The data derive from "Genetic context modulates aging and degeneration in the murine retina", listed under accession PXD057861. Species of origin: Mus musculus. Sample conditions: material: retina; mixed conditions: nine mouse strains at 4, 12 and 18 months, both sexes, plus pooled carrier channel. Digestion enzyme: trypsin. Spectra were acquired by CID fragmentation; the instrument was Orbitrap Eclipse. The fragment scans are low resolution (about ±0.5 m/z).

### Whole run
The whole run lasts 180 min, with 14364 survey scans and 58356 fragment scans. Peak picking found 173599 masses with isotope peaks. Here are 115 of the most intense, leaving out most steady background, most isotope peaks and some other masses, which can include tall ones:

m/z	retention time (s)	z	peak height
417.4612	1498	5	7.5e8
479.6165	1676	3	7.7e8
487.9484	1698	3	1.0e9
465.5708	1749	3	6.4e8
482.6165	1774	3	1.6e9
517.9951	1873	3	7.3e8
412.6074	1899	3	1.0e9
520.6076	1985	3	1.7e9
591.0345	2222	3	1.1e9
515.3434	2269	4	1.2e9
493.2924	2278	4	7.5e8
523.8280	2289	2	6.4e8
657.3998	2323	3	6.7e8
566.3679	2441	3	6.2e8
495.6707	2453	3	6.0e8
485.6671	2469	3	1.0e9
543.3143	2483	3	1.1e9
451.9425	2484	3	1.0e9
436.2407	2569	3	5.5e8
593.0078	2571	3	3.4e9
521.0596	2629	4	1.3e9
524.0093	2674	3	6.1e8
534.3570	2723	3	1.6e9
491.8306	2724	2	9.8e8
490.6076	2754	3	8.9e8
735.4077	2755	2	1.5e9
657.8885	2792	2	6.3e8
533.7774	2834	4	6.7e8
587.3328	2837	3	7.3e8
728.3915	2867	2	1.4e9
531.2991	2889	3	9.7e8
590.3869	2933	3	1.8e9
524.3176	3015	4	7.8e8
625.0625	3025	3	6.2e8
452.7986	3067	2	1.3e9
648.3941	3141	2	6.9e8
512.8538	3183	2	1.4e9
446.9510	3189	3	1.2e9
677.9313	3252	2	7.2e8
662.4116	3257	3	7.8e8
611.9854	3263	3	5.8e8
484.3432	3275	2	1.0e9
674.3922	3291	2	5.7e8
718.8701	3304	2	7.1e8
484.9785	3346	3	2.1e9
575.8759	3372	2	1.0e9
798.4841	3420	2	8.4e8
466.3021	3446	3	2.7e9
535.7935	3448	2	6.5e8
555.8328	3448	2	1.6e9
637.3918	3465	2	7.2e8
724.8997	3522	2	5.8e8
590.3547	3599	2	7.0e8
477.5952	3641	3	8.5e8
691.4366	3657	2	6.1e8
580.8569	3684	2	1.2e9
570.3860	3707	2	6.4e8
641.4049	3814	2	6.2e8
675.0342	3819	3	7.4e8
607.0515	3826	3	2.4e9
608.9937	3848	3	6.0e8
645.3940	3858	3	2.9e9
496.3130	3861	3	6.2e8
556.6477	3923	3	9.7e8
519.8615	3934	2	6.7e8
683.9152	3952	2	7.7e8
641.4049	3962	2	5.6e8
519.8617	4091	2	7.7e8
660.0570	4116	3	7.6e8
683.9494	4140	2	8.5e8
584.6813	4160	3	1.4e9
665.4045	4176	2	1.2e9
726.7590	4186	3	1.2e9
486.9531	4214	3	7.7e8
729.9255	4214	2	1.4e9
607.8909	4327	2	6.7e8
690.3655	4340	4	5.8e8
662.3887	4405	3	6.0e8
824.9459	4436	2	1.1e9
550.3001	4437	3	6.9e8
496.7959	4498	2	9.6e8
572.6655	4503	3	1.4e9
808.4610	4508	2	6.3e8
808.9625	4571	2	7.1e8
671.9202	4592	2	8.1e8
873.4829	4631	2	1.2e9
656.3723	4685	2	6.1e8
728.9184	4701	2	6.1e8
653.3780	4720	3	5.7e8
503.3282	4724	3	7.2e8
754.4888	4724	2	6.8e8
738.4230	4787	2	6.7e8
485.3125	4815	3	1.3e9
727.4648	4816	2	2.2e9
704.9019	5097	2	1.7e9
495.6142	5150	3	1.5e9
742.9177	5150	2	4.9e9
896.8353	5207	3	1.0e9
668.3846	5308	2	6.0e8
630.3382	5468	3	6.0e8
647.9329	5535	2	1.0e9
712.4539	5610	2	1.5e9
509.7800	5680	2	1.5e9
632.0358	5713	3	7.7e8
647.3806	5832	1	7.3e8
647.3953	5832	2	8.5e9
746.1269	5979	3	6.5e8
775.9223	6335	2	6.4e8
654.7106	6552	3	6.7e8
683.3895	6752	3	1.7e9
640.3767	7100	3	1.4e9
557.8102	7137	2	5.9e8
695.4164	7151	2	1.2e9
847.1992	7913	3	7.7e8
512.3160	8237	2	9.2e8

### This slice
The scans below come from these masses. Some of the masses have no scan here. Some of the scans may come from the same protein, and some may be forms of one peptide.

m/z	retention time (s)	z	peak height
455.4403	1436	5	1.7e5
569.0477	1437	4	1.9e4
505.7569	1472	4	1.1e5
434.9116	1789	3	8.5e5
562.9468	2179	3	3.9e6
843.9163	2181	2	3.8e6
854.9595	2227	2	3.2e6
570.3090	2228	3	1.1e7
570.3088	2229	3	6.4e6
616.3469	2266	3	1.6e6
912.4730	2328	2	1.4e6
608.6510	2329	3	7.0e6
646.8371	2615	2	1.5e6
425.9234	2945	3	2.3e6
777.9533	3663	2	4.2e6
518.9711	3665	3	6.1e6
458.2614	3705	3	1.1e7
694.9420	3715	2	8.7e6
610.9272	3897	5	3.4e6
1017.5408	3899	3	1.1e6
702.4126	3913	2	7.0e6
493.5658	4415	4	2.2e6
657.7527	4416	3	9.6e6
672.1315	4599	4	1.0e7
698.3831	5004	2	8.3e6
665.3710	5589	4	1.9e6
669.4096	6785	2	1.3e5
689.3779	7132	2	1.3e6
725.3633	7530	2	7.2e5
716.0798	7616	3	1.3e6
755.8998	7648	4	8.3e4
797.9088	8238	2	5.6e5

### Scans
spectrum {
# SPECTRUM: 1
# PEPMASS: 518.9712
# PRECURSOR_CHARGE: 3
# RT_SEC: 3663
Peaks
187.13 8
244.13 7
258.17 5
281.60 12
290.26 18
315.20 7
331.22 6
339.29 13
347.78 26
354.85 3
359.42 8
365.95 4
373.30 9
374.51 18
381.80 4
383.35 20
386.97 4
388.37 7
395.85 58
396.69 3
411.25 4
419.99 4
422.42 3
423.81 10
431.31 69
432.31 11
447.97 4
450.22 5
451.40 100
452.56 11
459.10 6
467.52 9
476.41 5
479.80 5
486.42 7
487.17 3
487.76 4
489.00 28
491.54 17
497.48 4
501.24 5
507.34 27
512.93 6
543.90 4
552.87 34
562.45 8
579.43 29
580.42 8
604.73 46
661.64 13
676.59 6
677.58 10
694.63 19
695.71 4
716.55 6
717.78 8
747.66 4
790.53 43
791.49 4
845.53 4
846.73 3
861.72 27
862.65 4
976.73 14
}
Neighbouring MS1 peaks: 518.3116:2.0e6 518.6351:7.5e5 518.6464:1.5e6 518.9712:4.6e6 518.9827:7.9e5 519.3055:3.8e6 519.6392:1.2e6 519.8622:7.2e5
Top hit: (+304.21)-SVLGEADQK(+304.21)
Certainty: 0.99
Source protein: Alanine--tRNA ligase, cytoplasmic (Aars1, Q8BGQ7)
Interpreted peaks: 451.40 y1, 431.31 b6^2, 395.85 b5^2, 604.73 b3, 790.53 b5, 552.87 b8^2, 579.43 y2, 489.00 b7^2, 861.72 b6, 383.35 y4^2, 694.63 y3, 374.51 y4-18^2, 491.54 b2, 976.73 b7, 661.64 b4, 452.56 y1 13C, 677.58 y3-17, 467.52 y6-18^2, 562.45 y2-17, 580.42 y2 13C, 676.59 y3-18, 476.41 y6^2, 447.97 y5^2, 791.49 b5 13C, 695.71 y3 13C, 747.66 y4-18, 386.97 b5-18^2, 862.65 b6 13C, 422.42 b6-18^2

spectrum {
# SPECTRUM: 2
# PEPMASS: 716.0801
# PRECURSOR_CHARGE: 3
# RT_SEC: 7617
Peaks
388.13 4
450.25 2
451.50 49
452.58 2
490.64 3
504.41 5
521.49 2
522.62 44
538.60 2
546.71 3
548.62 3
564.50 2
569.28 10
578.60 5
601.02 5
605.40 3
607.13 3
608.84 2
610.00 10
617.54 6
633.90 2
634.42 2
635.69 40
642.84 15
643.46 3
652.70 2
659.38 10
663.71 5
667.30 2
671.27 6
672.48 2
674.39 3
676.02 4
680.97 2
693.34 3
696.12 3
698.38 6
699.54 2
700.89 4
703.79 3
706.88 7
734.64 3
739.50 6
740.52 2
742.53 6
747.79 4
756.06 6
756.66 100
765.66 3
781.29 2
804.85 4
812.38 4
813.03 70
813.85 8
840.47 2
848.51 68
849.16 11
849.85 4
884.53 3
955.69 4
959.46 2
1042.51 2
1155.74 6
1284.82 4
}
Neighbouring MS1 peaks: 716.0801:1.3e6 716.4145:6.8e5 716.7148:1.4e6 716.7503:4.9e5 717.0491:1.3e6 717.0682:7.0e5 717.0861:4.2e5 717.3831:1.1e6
Top hit: (+304.21)-FTSVTDSLEQVLAK(+304.21)
Certainty: 0.99
Source protein: Nebulin (Neb, A0A571BF58)
Interpreted peaks: 756.66 b11^2, 813.03 b12^2, 451.50 y1, 522.62 y2, 635.69 y3, 642.84 b9^2, 569.28 b8-18^2, 739.50 b4, 1155.74 b8, 1284.82 b9, 955.69 b6, 734.64 y4, 740.52 b4 13C

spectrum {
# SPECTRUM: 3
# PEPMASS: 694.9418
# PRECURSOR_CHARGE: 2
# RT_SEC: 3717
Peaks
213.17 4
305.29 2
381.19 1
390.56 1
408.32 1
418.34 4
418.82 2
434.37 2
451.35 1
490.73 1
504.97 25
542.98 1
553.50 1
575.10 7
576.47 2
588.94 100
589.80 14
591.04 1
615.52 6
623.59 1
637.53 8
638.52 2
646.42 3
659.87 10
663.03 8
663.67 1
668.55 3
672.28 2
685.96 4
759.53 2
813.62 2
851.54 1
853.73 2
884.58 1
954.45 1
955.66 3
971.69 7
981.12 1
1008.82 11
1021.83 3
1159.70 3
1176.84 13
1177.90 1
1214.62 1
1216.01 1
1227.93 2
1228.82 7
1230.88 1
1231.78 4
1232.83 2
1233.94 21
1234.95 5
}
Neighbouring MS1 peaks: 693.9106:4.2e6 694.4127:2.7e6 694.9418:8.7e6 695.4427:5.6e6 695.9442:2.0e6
Top hit: (+304.21)-LSAK(+304.21)PAPP
Certainty: 0.99
Source protein: Non-histone chromosomal protein HMG-17 (Hmgn2, P09602)
Interpreted peaks: 588.94 b6^2, 504.97 b4^2, 1176.84 b6, 1008.82 b4, 637.53 b7^2, 971.69 y7, 418.34 b1, 685.96 prec-18^2, 213.17 y2, 1159.70 b6-17, 1177.90 b6 13C

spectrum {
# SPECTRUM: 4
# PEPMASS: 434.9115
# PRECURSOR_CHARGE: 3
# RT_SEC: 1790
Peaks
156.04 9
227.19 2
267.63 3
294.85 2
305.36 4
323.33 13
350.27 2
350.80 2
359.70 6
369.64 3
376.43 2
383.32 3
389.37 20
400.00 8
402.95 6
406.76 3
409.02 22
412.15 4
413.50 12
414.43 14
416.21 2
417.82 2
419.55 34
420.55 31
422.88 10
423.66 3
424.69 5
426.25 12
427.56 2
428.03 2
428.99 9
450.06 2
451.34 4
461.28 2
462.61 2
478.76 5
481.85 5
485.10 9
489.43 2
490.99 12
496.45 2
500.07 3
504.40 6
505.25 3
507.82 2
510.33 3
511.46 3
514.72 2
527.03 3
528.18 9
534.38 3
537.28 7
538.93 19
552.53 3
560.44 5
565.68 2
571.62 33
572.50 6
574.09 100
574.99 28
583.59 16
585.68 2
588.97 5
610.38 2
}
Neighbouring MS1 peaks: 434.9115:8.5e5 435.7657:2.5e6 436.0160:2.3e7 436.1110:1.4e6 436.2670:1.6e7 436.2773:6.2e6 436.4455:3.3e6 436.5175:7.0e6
Top hit: no confident match

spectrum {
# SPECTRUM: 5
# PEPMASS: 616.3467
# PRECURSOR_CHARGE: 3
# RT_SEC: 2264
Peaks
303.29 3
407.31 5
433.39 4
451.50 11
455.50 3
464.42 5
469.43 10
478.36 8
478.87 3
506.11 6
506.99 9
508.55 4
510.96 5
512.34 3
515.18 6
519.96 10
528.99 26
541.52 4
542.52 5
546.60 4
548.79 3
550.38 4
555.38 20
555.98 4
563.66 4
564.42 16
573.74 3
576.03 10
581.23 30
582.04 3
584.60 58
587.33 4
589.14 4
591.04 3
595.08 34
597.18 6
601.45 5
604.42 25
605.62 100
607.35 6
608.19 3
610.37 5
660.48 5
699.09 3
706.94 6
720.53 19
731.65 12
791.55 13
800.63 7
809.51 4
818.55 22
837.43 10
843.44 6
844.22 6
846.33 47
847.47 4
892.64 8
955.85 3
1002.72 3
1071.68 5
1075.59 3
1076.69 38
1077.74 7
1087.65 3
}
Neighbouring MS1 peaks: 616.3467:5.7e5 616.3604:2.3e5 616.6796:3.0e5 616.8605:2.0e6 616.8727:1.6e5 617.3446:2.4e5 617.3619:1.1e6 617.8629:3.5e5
Top hit: (+304.21)-QINASHTADPGK(+304.21)
Certainty: 0.99
Source protein: Tumor necrosis factor alpha-induced protein 3 (Tnfaip3, Q60769)
Interpreted peaks: 605.62 y3, 528.99 b7^2, 818.55 b5, 555.38 b8-18^2, 720.53 y4, 564.42 b8^2, 791.55 y5, 731.65 b4, 451.50 y1, 469.43 b6-18^2, 519.96 b7-18^2, 478.36 b6^2, 892.64 y6, 800.63 b5-18, 660.48 b3, 546.60 b2, 508.55 y2

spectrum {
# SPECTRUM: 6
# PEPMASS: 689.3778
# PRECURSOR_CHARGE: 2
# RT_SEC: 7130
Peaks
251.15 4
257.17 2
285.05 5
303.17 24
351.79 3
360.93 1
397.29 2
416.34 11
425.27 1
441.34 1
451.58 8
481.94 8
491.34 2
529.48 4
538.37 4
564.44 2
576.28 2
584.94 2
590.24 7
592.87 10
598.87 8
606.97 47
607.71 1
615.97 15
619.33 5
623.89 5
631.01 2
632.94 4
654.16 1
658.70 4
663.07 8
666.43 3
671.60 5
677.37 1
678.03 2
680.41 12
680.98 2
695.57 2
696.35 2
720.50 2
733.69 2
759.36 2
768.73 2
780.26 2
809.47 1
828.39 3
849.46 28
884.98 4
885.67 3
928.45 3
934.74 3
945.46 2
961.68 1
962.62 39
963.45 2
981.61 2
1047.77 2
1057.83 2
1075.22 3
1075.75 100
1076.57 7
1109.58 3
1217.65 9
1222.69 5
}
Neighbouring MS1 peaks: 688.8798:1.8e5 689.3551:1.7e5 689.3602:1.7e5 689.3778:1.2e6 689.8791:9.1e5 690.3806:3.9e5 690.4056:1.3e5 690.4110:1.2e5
Top hit: (+304.21)-QWTEILHF
Certainty: 0.99
Source protein: Pre-mRNA-processing factor 19 (Prpf19, Q99KP6)
Interpreted peaks: 1075.75 b6, 606.97 b7^2, 962.62 b5, 849.46 b4, 303.17 y2, 680.41 prec-18^2, 416.34 y3, 1076.57 b6 13C, 619.33 b2, 529.48 y4, 720.50 b3, 1047.77 a6, 963.45 b5 13C

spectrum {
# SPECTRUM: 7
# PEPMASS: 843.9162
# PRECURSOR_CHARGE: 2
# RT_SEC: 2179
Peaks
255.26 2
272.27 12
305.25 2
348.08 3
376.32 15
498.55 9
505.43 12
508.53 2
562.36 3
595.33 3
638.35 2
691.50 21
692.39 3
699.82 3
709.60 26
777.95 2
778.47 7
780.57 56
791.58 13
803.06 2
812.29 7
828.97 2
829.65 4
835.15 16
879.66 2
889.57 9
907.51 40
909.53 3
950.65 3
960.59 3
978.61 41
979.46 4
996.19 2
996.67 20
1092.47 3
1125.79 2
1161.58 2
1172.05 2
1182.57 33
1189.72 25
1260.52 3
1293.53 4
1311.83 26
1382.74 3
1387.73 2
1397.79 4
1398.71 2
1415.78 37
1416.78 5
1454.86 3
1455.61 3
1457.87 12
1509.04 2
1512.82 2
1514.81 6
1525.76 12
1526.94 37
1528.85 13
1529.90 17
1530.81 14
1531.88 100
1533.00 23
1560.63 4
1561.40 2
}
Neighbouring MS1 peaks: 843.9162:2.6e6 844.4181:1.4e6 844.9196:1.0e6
Top hit: (+304.21)-AEGESEAPNPEPR
Certainty: 0.99
Source protein: Serine/arginine-rich splicing factor 4 (Srsf4, Q8VE97)
Interpreted peaks: 780.57 y7, 978.61 b7, 907.51 b6, 1415.78 b11, 1182.57 y11, 1311.83 y12, 709.60 y6, 1189.72 b9, 691.50 b4, 996.67 y9, 835.15 prec-18^2, 376.32 b1, 272.27 y2, 505.43 b2, 498.55 y4, 889.57 b6-18, 778.47 b5, 1416.78 b11 13C, 979.46 b7 13C, 1397.79 b11-18, 960.59 b7-18, 950.65 a7, 909.53 y8, 562.36 b3, 595.33 y5-17, 1387.73 a11, 1125.79 y10, 1512.82 b12, 879.66 a6, 255.26 y2-17

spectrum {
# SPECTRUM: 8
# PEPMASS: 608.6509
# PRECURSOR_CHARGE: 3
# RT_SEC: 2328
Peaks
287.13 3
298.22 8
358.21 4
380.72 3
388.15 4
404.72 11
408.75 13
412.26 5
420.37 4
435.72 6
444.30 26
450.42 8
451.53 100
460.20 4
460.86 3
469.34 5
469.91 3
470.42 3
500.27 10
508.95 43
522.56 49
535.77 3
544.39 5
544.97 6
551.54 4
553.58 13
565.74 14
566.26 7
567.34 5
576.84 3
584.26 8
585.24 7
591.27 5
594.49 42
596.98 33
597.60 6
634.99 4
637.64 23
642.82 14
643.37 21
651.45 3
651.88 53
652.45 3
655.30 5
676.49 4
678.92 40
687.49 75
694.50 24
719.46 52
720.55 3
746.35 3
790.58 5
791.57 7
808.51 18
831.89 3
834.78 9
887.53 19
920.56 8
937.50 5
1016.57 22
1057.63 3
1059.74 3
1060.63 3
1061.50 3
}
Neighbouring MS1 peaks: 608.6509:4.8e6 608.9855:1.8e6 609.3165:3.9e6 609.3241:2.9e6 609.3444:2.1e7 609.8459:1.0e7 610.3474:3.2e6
Top hit: (+304.21)-DANNPAENGDAK(+304.21)
Certainty: 0.99
Source protein: Non-histone chromosomal protein HMG-17 (Hmgn2, P09602)
Interpreted peaks: 451.53 y1, 687.49 b11^2, 651.88 b10^2, 719.46 b4, 522.56 y2, 508.95 b7^2, 594.49 b9^2, 444.30 b6^2, 694.50 y4, 637.64 y3, 1016.57 b7, 887.53 b6, 808.51 y5, 565.74 b8^2, 642.82 b10-18^2, 408.75 b5^2, 553.58 y8^2, 404.72 y5^2, 920.56 y6-17, 469.34 y6^2, 937.50 y6, 790.58 y5-18, 420.37 b1, 676.49 y4-18, 720.55 b4 13C

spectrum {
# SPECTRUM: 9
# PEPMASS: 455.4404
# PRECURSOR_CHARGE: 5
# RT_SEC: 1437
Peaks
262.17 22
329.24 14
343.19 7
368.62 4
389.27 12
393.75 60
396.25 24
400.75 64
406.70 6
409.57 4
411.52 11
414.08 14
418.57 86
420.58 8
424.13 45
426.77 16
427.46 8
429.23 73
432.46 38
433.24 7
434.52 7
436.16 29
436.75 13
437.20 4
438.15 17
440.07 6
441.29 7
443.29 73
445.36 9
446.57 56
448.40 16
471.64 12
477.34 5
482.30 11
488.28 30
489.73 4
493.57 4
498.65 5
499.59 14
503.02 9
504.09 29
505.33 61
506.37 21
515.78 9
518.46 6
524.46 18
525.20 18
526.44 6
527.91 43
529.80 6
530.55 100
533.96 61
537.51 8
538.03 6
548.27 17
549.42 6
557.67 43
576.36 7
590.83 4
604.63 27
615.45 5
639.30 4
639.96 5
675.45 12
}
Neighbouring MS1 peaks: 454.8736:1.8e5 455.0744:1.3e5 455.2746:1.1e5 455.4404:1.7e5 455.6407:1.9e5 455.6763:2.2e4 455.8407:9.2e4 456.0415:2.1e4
Top hit: (+304.21)-QDHC(+57.02)K(+304.21)PSHAVNESR
Certainty: 0.95
Source protein: N-terminal EF-hand calcium-binding protein 2 (Necab2, Q91ZP9)
Interpreted peaks: 530.55 y11^3, 533.96 b8^3, 505.33 y4, 557.67 b9^3, 488.28 b7^3 or y4-17, 262.17 y2, 506.37 y4 13C, 548.27 b2, 675.45 y6, 406.70 y7^2, 549.42 b2 13C

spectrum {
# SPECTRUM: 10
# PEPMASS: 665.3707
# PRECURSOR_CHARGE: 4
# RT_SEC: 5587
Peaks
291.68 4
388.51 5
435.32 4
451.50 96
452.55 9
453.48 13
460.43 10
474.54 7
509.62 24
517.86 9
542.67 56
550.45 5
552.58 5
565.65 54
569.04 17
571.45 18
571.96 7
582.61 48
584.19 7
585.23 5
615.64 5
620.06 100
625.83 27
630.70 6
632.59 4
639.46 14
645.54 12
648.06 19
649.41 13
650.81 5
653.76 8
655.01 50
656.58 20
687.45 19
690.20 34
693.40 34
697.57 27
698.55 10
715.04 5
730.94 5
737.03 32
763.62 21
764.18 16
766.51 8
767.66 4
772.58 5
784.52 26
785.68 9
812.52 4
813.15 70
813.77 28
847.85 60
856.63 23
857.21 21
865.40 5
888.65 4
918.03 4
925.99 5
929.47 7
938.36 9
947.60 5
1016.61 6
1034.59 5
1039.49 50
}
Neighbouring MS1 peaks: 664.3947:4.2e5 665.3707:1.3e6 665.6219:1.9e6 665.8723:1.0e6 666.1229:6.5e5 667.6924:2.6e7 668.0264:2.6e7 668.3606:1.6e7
Top hit: (+304.21)-K(+304.21)NEGVIEFVSYSDMK(+304.21)
Certainty: 0.99
Source protein: Serine/arginine-rich splicing factor 4 (Srsf4, Q8VE97)
Interpreted peaks: 451.50 y1, 813.15 b9^2, 847.85 b10-18^2, 1039.49 b13^2, 582.61 y2, 690.20 b7^2, 625.83 b6^2, 697.57 y3, 784.52 y4, 856.63 b10^2, 763.62 b8^2, 569.04 b5^2, 698.55 y3 13C, 785.68 y4 13C, 938.36 b11^2, 452.55 y1 13C, 517.86 y6^2, 766.51 y4-18, 474.54 y5^2, 1016.61 y6-18, 1034.59 y6, 947.60 y5, 767.66 y4-18 13C

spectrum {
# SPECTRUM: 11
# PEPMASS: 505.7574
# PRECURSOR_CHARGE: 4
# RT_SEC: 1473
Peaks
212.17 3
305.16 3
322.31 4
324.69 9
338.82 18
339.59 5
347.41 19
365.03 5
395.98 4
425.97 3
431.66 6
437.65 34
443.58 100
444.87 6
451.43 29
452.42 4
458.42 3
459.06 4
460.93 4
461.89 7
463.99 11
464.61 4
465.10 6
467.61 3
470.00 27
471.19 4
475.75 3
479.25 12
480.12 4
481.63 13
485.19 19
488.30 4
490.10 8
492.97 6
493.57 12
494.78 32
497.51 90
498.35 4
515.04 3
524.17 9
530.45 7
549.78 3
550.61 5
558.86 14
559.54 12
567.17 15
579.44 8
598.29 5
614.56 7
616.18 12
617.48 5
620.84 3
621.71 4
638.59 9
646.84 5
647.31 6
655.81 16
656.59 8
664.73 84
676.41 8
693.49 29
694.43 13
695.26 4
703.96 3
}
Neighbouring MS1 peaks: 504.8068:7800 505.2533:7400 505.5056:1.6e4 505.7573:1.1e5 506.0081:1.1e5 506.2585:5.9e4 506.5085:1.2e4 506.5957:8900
Top hit: (+304.21)-C(+57.02)NNPNGHGHNYK(+304.21)
Certainty: 0.99
Source protein: 6-pyruvoyl tetrahydrobiopterin synthase (Pts, Q9R1Z7)
Interpreted peaks: 443.58 y9^3, 664.73 y9^2, 451.43 y1, 693.49 b3, 558.86 y7^2, 481.63 b6^2 or y10^3, 694.43 b3 13C, 616.18 y8^2, 524.17 b11^3, 579.44 b2, 452.42 y1 13C

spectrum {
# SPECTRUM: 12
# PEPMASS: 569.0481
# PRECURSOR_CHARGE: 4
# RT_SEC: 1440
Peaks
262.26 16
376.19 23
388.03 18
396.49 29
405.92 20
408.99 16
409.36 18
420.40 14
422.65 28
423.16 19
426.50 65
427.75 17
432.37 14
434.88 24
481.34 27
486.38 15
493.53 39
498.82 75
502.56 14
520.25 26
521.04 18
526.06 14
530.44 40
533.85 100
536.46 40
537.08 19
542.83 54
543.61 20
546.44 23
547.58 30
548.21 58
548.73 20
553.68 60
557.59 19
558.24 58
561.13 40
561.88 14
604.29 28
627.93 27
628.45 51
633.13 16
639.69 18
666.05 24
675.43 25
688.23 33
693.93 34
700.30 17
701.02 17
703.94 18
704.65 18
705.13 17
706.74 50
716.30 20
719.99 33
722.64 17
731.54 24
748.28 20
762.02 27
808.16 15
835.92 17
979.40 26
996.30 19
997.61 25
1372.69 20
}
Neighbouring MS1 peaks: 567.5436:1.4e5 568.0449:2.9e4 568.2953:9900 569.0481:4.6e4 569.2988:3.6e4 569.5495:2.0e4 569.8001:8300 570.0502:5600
Same neutral mass as scan 9, at another charge and at about the same time. Shared peaks include that scan's b2, b8^3, b9^3, y2 and y6.
Top hit: (+304.21)-QDHC(+57.02)K(+304.21)PSHAVNESR
Certainty: 0.99
Source protein: N-terminal EF-hand calcium-binding protein 2 (Necab2, Q91ZP9)
Interpreted peaks: 533.85 b8^3, 498.82 y9^2, 548.21 b2, 628.45 b11^3, 530.44 y11^3 or b2-18, 688.23 b6^2, 604.29 y5, 520.25 a2, 997.61 b12-18^2, 675.43 y6, 731.54 b7^2, 557.59 b9^3, 423.16 b4^2, 996.30 y9, 639.69 b5^2, 835.92 b9^2, 262.26 y2

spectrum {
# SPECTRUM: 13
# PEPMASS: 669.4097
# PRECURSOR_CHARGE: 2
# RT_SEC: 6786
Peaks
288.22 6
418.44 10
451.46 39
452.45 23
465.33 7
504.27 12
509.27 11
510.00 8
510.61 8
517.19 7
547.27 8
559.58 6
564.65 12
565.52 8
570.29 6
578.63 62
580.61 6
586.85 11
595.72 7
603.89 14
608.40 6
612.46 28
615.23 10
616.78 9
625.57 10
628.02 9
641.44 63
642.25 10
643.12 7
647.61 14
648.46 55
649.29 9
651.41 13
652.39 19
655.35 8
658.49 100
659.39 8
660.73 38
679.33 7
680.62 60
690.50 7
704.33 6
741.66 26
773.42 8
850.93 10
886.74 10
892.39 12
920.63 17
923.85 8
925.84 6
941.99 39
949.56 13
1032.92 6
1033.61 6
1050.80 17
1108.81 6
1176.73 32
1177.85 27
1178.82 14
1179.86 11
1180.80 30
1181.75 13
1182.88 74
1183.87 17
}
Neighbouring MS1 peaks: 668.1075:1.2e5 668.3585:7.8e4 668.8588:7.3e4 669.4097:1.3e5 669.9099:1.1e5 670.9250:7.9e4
Top hit: (+304.21)-FLDLGVTLR
Certainty: 0.98
Source protein: Sterile alpha motif domain-containing protein 14 (Samd14, Q8K070)
Interpreted peaks: 658.49 y6, 680.62 b3, 660.73 prec-18^2, 652.39 a3, 1050.80 b7, 949.56 b6, 886.74 y8, 659.39 y6 13C, 773.42 y7, 288.22 y2, 1032.92 b7-18

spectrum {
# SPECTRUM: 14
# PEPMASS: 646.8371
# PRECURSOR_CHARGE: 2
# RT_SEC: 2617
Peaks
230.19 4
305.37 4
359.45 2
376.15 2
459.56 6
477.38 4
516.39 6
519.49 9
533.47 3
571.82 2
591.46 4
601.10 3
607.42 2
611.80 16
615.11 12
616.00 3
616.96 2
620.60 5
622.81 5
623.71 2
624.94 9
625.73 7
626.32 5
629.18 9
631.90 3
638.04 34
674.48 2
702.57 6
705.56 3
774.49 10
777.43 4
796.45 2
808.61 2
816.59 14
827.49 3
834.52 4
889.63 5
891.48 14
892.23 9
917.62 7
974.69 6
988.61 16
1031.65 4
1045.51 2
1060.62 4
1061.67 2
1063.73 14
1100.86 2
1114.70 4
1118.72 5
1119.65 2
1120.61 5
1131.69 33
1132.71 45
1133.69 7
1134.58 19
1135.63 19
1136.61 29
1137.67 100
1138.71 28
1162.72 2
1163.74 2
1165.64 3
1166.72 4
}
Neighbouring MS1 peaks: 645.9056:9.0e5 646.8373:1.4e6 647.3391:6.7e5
Top hit: (+304.21)-PGGWNTGGSR
Certainty: 0.99
Source protein: Major prion protein (Prnp, P04925)
Interpreted peaks: 638.04 prec-18^2, 891.48 y9, 816.59 b5, 917.62 b6, 702.57 b4, 974.69 b7, 516.39 b3, 889.63 a6, 1118.72 b9, 1031.65 b8, 477.38 y5, 591.46 y6, 834.52 y8, 777.43 y7, 1119.65 b9 13C, 674.48 a4

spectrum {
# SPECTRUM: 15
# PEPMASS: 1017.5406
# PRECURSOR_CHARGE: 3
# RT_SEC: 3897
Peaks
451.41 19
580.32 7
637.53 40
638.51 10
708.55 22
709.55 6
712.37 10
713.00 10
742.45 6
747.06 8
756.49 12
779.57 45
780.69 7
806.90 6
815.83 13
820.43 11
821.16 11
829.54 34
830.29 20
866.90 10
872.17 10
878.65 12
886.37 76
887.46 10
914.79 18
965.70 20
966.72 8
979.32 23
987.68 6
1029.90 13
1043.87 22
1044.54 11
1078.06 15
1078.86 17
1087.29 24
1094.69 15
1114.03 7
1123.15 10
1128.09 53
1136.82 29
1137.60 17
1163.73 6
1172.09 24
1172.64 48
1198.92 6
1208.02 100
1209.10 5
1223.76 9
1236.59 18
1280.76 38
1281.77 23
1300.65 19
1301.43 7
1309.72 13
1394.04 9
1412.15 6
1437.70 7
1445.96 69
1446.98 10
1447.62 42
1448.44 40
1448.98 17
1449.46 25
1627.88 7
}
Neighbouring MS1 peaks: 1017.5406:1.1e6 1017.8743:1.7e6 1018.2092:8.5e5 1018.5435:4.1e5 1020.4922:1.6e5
Top hit: (+304.21)-EK(+304.21)YPC(+57.02)HSFIGEESVAAGEK(+304.21)
Certainty: 0.99
Source protein: Inositol monophosphatase 1 (Impa1, O55023)
Interpreted peaks: 1208.02 b16^2, 886.37 b9^2, 779.57 y5, 637.53 y3, 1280.76 y10, 829.54 b8^2, 1136.82 b14^2, 1172.09 b15^2, 1087.29 b13^2, 979.32 b11^2, 1281.77 y10 13C, 708.55 y4, 1043.87 b12^2, 965.70 y7, 451.41 y1, 914.79 b10^2, 1236.59 b17^2, 1094.69 y8, 878.65 y6, 638.51 y3 13C, 1223.76 y9, 966.72 y7 13C, 1627.88 y13, 780.69 y5 13C, 580.32 y2, 709.55 y4 13C, 1198.92 b16-18^2

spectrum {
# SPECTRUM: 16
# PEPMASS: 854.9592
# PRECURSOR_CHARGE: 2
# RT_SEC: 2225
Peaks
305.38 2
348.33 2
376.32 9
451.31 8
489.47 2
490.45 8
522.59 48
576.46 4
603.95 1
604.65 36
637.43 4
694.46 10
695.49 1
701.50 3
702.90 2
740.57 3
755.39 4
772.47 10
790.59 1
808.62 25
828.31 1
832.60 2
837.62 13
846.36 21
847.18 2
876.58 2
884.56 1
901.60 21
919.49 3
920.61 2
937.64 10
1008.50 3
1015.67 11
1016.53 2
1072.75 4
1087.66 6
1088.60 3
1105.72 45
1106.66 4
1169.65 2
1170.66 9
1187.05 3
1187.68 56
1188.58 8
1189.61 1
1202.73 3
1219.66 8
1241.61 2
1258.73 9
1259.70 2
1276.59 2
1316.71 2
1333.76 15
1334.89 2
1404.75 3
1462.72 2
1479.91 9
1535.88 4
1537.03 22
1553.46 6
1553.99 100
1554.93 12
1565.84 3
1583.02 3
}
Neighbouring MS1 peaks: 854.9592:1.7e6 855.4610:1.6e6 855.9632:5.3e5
Compared with scan 8, this peptide measures about 115.03 Da lighter. Shared peaks include that scan's y1, y2, y3, y4, y5 and y6. Moved by the same mass: scan 8's b4 to 604.65 (b3 here), b6 to 772.47 (b5 here), b7 to 901.60 (b6 here).
Top hit: (+304.21)-ANNPAENGDAK(+304.21)
Certainty: 0.99
Source protein: Non-histone chromosomal protein HMG-17 (Hmgn2, P09602)
Interpreted peaks: 1187.68 b9, 522.59 y2, 1105.72 y8, 604.65 b3, 808.62 y5, 901.60 b6, 846.36 prec-18^2, 1333.76 y10, 1015.67 b7, 694.46 y4, 772.47 b5, 937.64 y6, 376.32 b1, 1170.66 b9-17, 1258.73 b10, 1188.58 b9 13C, 490.45 b2, 451.31 y1, 1219.66 y9, 1087.66 y8-18, 637.43 y3, 576.46 a3, 1106.66 y8 13C, 1072.75 b8, 755.39 b5-17, 1202.73 y9-17, 919.49 y6-18, 701.50 b4, 1259.70 b10 13C, 1334.89 y10 13C, 1316.71 y10-17, 1016.53 b7 13C, 1169.65 b9-18, 790.59 y5-18, 695.49 y4 13C, 884.56 b6-17

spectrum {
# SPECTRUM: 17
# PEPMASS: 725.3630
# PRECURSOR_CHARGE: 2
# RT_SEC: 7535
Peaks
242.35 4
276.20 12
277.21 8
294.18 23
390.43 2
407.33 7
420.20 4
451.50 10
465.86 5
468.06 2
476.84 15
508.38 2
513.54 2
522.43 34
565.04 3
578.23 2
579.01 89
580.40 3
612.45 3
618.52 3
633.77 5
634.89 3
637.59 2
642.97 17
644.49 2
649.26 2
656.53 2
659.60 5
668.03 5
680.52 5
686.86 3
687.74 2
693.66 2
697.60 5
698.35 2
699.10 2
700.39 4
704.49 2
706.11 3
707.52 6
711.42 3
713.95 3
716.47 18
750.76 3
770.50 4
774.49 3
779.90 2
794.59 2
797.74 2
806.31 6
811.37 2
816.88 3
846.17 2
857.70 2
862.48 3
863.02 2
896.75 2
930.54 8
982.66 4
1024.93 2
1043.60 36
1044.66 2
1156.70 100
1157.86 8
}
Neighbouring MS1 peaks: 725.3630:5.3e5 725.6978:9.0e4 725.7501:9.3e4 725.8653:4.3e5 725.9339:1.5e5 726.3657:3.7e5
Top hit: (+304.21)-YGMNC(+57.02)LIQF
Certainty: 0.99
Source protein: NADP-dependent malic enzyme (Me1, P06801)
Interpreted peaks: 1156.70 b7, 1043.60 b6, 294.18 y2, 716.47 prec-18^2, 276.20 y2-18, 930.54 b5, 1157.86 b7 13C, 407.33 y3, 680.52 y5, 770.50 b4, 982.66 y8, 794.59 y6, 1044.66 b6 13C, 656.53 b3

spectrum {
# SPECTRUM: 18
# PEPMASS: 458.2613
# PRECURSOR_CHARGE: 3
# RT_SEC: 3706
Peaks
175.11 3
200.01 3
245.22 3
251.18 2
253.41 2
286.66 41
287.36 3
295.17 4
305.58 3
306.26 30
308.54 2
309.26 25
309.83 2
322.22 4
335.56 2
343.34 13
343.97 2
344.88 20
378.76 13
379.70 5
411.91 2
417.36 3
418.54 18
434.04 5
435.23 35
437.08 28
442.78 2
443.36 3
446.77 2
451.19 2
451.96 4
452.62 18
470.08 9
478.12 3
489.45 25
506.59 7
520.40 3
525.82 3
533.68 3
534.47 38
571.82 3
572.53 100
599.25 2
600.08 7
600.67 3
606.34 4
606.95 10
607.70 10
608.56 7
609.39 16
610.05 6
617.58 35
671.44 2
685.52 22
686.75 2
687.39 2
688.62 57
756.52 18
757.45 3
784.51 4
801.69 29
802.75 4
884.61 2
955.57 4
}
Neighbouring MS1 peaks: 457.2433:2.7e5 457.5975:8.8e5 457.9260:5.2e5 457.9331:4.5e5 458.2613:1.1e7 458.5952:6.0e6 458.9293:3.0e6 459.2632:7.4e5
Top hit: (+304.21)-LAQALHEMR
Certainty: 0.99
Source protein: Lamin-B1 (Lmnb1, P14733)
Interpreted peaks: 572.53 y4, 688.62 b4, 286.66 y4^2, 534.47 b7^2, 435.23 y3, 617.58 b3, 306.26 y2, 801.69 b5, 489.45 b2, 685.52 y5, 344.88 b4^2, 452.62 prec-18^3, 418.54 b1, 756.52 y6, 378.76 y6^2, 343.34 y5^2, 470.08 b6^2, 600.08 b8^2, 955.57 y8, 802.75 b5 13C, 417.36 y3-18, 757.45 y6 13C, 884.61 y7

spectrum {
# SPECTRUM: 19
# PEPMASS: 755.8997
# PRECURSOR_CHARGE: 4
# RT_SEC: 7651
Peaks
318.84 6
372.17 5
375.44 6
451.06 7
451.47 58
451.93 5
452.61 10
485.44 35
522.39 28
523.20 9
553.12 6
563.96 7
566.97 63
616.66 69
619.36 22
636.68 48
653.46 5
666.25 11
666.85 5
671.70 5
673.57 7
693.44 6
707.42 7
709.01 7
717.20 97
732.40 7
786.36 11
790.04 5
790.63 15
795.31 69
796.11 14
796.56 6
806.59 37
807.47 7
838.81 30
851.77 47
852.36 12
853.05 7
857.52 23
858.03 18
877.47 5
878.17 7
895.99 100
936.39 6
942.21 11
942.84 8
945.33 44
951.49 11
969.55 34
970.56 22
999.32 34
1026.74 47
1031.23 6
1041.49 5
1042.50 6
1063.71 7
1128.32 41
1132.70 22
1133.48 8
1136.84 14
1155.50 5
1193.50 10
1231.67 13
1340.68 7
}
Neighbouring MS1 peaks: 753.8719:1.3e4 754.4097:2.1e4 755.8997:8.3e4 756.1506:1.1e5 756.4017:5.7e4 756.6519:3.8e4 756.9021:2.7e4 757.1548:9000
Top hit: (+304.21)-LC(+57.02)DLYYVNSPELELEELNAK(+304.21)
Certainty: 0.99
Source protein: [Pyruvate dehydrogenase (acetyl-transferring)] kinase isozyme 1, mitochondrial (Pdk1, Q8BFP9)
Interpreted peaks: 717.20 b9^2, 616.66 b7^2, 795.31 y11^2, 451.47 y1, 636.68 y3, 1026.74 y15^2, 945.33 y14^2, 806.59 b4, 969.55 b5, 838.81 y12^2, 522.39 y2, 619.36 y3-17, 970.56 b5 13C, 1132.70 b6, 1136.84 b16^2, 1231.67 b7, 942.21 b13-18^2, 1193.50 b17^2, 523.20 y2 13C, 807.47 b4 13C, 693.44 b3, 375.44 y4^2, 318.84 y3^2

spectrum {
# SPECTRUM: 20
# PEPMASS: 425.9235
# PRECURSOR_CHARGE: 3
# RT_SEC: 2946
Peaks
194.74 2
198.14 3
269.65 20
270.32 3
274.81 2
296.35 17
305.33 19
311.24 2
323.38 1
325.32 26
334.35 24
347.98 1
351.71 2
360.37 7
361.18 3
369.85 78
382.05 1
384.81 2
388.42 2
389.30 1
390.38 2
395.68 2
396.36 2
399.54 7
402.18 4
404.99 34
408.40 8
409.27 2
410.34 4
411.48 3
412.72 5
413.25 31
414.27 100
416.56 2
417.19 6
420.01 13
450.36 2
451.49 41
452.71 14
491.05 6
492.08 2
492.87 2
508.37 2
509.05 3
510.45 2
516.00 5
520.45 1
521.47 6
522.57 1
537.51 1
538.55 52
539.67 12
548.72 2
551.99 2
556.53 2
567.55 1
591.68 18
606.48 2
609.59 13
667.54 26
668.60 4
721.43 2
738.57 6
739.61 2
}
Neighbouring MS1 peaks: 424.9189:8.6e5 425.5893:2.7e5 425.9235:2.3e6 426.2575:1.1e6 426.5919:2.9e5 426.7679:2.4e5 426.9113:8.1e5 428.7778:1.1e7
Top hit: (+304.21)-GFGTTGK(+304.21)
Certainty: 0.55
Runners-up: none of these (prob. 0.45)
Source protein: Arf-GAP domain and FG repeat-containing protein 1 (Agfg1, Q8K2K6), if the peptide is right
Interpreted peaks: 538.55 a3, 451.49 y1, 413.25 b6^2, 667.54 b4, 325.32 b4-18^2, 334.35 b4^2 or a1, 305.33 y3^2, 420.01 prec-18^3, 609.59 y3, 668.60 b4 13C

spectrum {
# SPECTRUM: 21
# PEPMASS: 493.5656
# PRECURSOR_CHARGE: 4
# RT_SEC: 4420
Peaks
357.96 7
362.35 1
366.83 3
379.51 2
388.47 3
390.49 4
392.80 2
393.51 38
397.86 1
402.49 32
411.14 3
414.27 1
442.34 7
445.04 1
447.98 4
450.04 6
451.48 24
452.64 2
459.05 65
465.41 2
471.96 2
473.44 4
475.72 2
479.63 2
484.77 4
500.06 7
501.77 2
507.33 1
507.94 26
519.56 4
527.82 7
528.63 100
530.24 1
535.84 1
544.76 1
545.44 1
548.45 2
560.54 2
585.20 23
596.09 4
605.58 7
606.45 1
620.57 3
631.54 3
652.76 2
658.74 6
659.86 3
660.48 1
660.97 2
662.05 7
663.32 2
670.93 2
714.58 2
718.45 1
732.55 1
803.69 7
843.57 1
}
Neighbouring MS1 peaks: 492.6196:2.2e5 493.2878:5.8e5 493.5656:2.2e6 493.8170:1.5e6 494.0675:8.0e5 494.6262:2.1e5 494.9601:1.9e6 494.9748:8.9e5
Top hit: (+304.21)-AALATALGDK(+304.21)K(+304.21)
Certainty: 0.99
Source protein: Lamin-B1 (Lmnb1, P14733)
Interpreted peaks: 528.63 y4^2, 459.05 b7^2, 393.51 b6-18^2, 402.49 b6^2, 451.48 y1, 585.20 y5^2, 803.69 b6, 631.54 b4, 620.57 y6^2, 452.64 y1 13C

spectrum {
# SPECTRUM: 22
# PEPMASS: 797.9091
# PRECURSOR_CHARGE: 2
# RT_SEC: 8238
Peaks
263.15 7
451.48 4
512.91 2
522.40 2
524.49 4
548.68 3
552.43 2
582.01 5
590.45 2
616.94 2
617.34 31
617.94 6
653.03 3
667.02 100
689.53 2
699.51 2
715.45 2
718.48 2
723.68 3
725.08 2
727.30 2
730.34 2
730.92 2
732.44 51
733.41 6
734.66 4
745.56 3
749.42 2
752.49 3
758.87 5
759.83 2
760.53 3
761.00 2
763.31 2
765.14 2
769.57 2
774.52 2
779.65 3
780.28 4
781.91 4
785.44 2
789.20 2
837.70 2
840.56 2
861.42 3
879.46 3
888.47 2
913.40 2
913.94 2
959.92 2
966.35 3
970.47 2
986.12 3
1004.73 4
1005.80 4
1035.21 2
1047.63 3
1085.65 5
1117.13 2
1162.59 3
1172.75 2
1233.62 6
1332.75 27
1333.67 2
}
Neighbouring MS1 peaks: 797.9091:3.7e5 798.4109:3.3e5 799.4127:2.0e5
Top hit: (+304.21)-ALQDEWDAVML
Certainty: 0.99
Source protein: Pre-mRNA-processing factor 19 (Prpf19, Q99KP6)
Interpreted peaks: 732.44 b4, 617.34 b3, 1332.75 b9, 263.15 y2, 733.41 b4 13C, 1233.62 b8, 861.42 b5, 1162.59 b7, 1047.63 b6, 715.45 b4-17, 1333.67 b9 13C

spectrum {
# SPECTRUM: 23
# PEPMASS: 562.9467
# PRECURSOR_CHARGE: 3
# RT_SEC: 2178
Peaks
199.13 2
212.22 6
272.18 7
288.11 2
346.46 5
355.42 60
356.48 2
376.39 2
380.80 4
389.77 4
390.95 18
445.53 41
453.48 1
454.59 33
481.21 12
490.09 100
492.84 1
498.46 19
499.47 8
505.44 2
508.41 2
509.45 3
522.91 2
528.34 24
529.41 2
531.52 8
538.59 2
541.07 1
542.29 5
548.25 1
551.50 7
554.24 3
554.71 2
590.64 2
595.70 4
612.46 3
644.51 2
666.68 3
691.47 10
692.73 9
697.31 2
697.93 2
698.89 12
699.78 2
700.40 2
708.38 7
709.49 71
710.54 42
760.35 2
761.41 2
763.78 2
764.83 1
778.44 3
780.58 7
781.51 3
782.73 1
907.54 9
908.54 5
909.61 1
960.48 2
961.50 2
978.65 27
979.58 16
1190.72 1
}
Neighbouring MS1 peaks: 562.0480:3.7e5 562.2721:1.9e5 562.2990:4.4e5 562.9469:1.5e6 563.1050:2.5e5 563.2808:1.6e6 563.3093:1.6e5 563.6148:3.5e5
The same neutral mass as scan 7, at another charge and at about the same time. Recurring here: that scan's b4, b5, b6, b7, y2, y4, y6 and y7.
Top hit: (+304.21)-AEGESEAPNPEPR
Certainty: 0.99
Source protein: Serine/arginine-rich splicing factor 4 (Srsf4, Q8VE97)
Interpreted peaks: 490.09 b7^2, 709.49 y6, 355.42 y6^2, 710.54 y6 13C, 445.53 b6-18^2, 454.59 b6^2, 978.65 b7, 498.46 y4, 390.95 y7^2, 979.58 b7 13C, 481.21 y4-17 or b7-18^2, 691.47 b4, 907.54 b6, 499.47 y4 13C, 272.18 y2, 708.38 b11^2, 780.58 y7, 908.54 b6 13C, 595.70 b9^2, 612.46 y5, 778.44 b5, 781.51 y7 13C, 505.44 b2, 376.39 b1, 760.35 b5-18

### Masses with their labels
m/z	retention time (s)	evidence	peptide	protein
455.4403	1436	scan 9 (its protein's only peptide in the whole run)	(+304.21)-QDHC(+57.02)K(+304.21)PSHAVNESR	Necab2 (rests on one peptide)
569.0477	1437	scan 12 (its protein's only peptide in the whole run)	(+304.21)-QDHC(+57.02)K(+304.21)PSHAVNESR	Necab2 (rests on one peptide)
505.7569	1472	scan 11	(+304.21)-C(+57.02)NNPNGHGHNYK(+304.21)	Pts
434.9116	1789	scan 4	unlabelled	-
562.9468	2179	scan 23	(+304.21)-AEGESEAPNPEPR	Srsf4
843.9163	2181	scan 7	(+304.21)-AEGESEAPNPEPR	Srsf4
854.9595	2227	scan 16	(+304.21)-ANNPAENGDAK(+304.21)	Hmgn2
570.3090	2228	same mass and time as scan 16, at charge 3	(+304.21)-ANNPAENGDAK(+304.21)	Hmgn2
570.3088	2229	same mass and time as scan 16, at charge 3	(+304.21)-ANNPAENGDAK(+304.21)	Hmgn2
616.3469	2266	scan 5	(+304.21)-QINASHTADPGK(+304.21)	Tnfaip3
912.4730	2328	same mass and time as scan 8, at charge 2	(+304.21)-DANNPAENGDAK(+304.21)	Hmgn2
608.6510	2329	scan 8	(+304.21)-DANNPAENGDAK(+304.21)	Hmgn2
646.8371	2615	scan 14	(+304.21)-PGGWNTGGSR	Prnp
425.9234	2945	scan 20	(+304.21)-GFGTTGK(+304.21) (uncertain)	Agfg1, if the peptide is right
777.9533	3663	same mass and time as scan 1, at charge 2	(+304.21)-SVLGEADQK(+304.21)	Aars1
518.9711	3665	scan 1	(+304.21)-SVLGEADQK(+304.21)	Aars1
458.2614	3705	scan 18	(+304.21)-LAQALHEMR	Lmnb1
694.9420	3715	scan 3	(+304.21)-LSAK(+304.21)PAPP	Hmgn2
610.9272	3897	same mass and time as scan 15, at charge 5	(+304.21)-EK(+304.21)YPC(+57.02)HSFIGEESVAAGEK(+304.21)	Impa1
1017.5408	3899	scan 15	(+304.21)-EK(+304.21)YPC(+57.02)HSFIGEESVAAGEK(+304.21)	Impa1
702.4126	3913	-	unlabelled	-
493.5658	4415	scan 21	(+304.21)-AALATALGDK(+304.21)K(+304.21)	Lmnb1
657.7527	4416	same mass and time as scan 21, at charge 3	(+304.21)-AALATALGDK(+304.21)K(+304.21)	Lmnb1
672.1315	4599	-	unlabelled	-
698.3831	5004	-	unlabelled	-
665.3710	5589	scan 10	(+304.21)-K(+304.21)NEGVIEFVSYSDMK(+304.21)	Srsf4
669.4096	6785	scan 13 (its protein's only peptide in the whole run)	(+304.21)-FLDLGVTLR	Samd14 (rests on one peptide)
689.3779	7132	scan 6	(+304.21)-QWTEILHF	Prpf19
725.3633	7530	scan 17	(+304.21)-YGMNC(+57.02)LIQF	Me1
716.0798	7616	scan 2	(+304.21)-FTSVTDSLEQVLAK(+304.21)	Neb
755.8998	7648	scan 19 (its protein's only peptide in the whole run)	(+304.21)-LC(+57.02)DLYYVNSPELELEELNAK(+304.21)	Pdk1 (rests on one peptide)
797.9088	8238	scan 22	(+304.21)-ALQDEWDAVML	Prpf19

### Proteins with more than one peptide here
- Scans 3, 8 and 16: 3 peptides of Non-histone chromosomal protein HMG-17 (Hmgn2, P09602). These scans cover residues 28-35 and 65-76 of its 90 residues.
- Scans 6 and 22: 2 peptides of Pre-mRNA-processing factor 19 (Prpf19, Q99KP6). These scans cover residues 77-87 and 464-471 of its 504 residues.
- Scans 7, 10 and 23: 2 peptides of Serine/arginine-rich splicing factor 4 (Srsf4, Q8VE97). These scans cover residues 140-154 and 424-436 of its 489 residues.
- Scans 18 and 21: 2 peptides of Lamin-B1 (Lmnb1, P14733). These scans cover residues 148-158 and 243-251 of its 588 residues.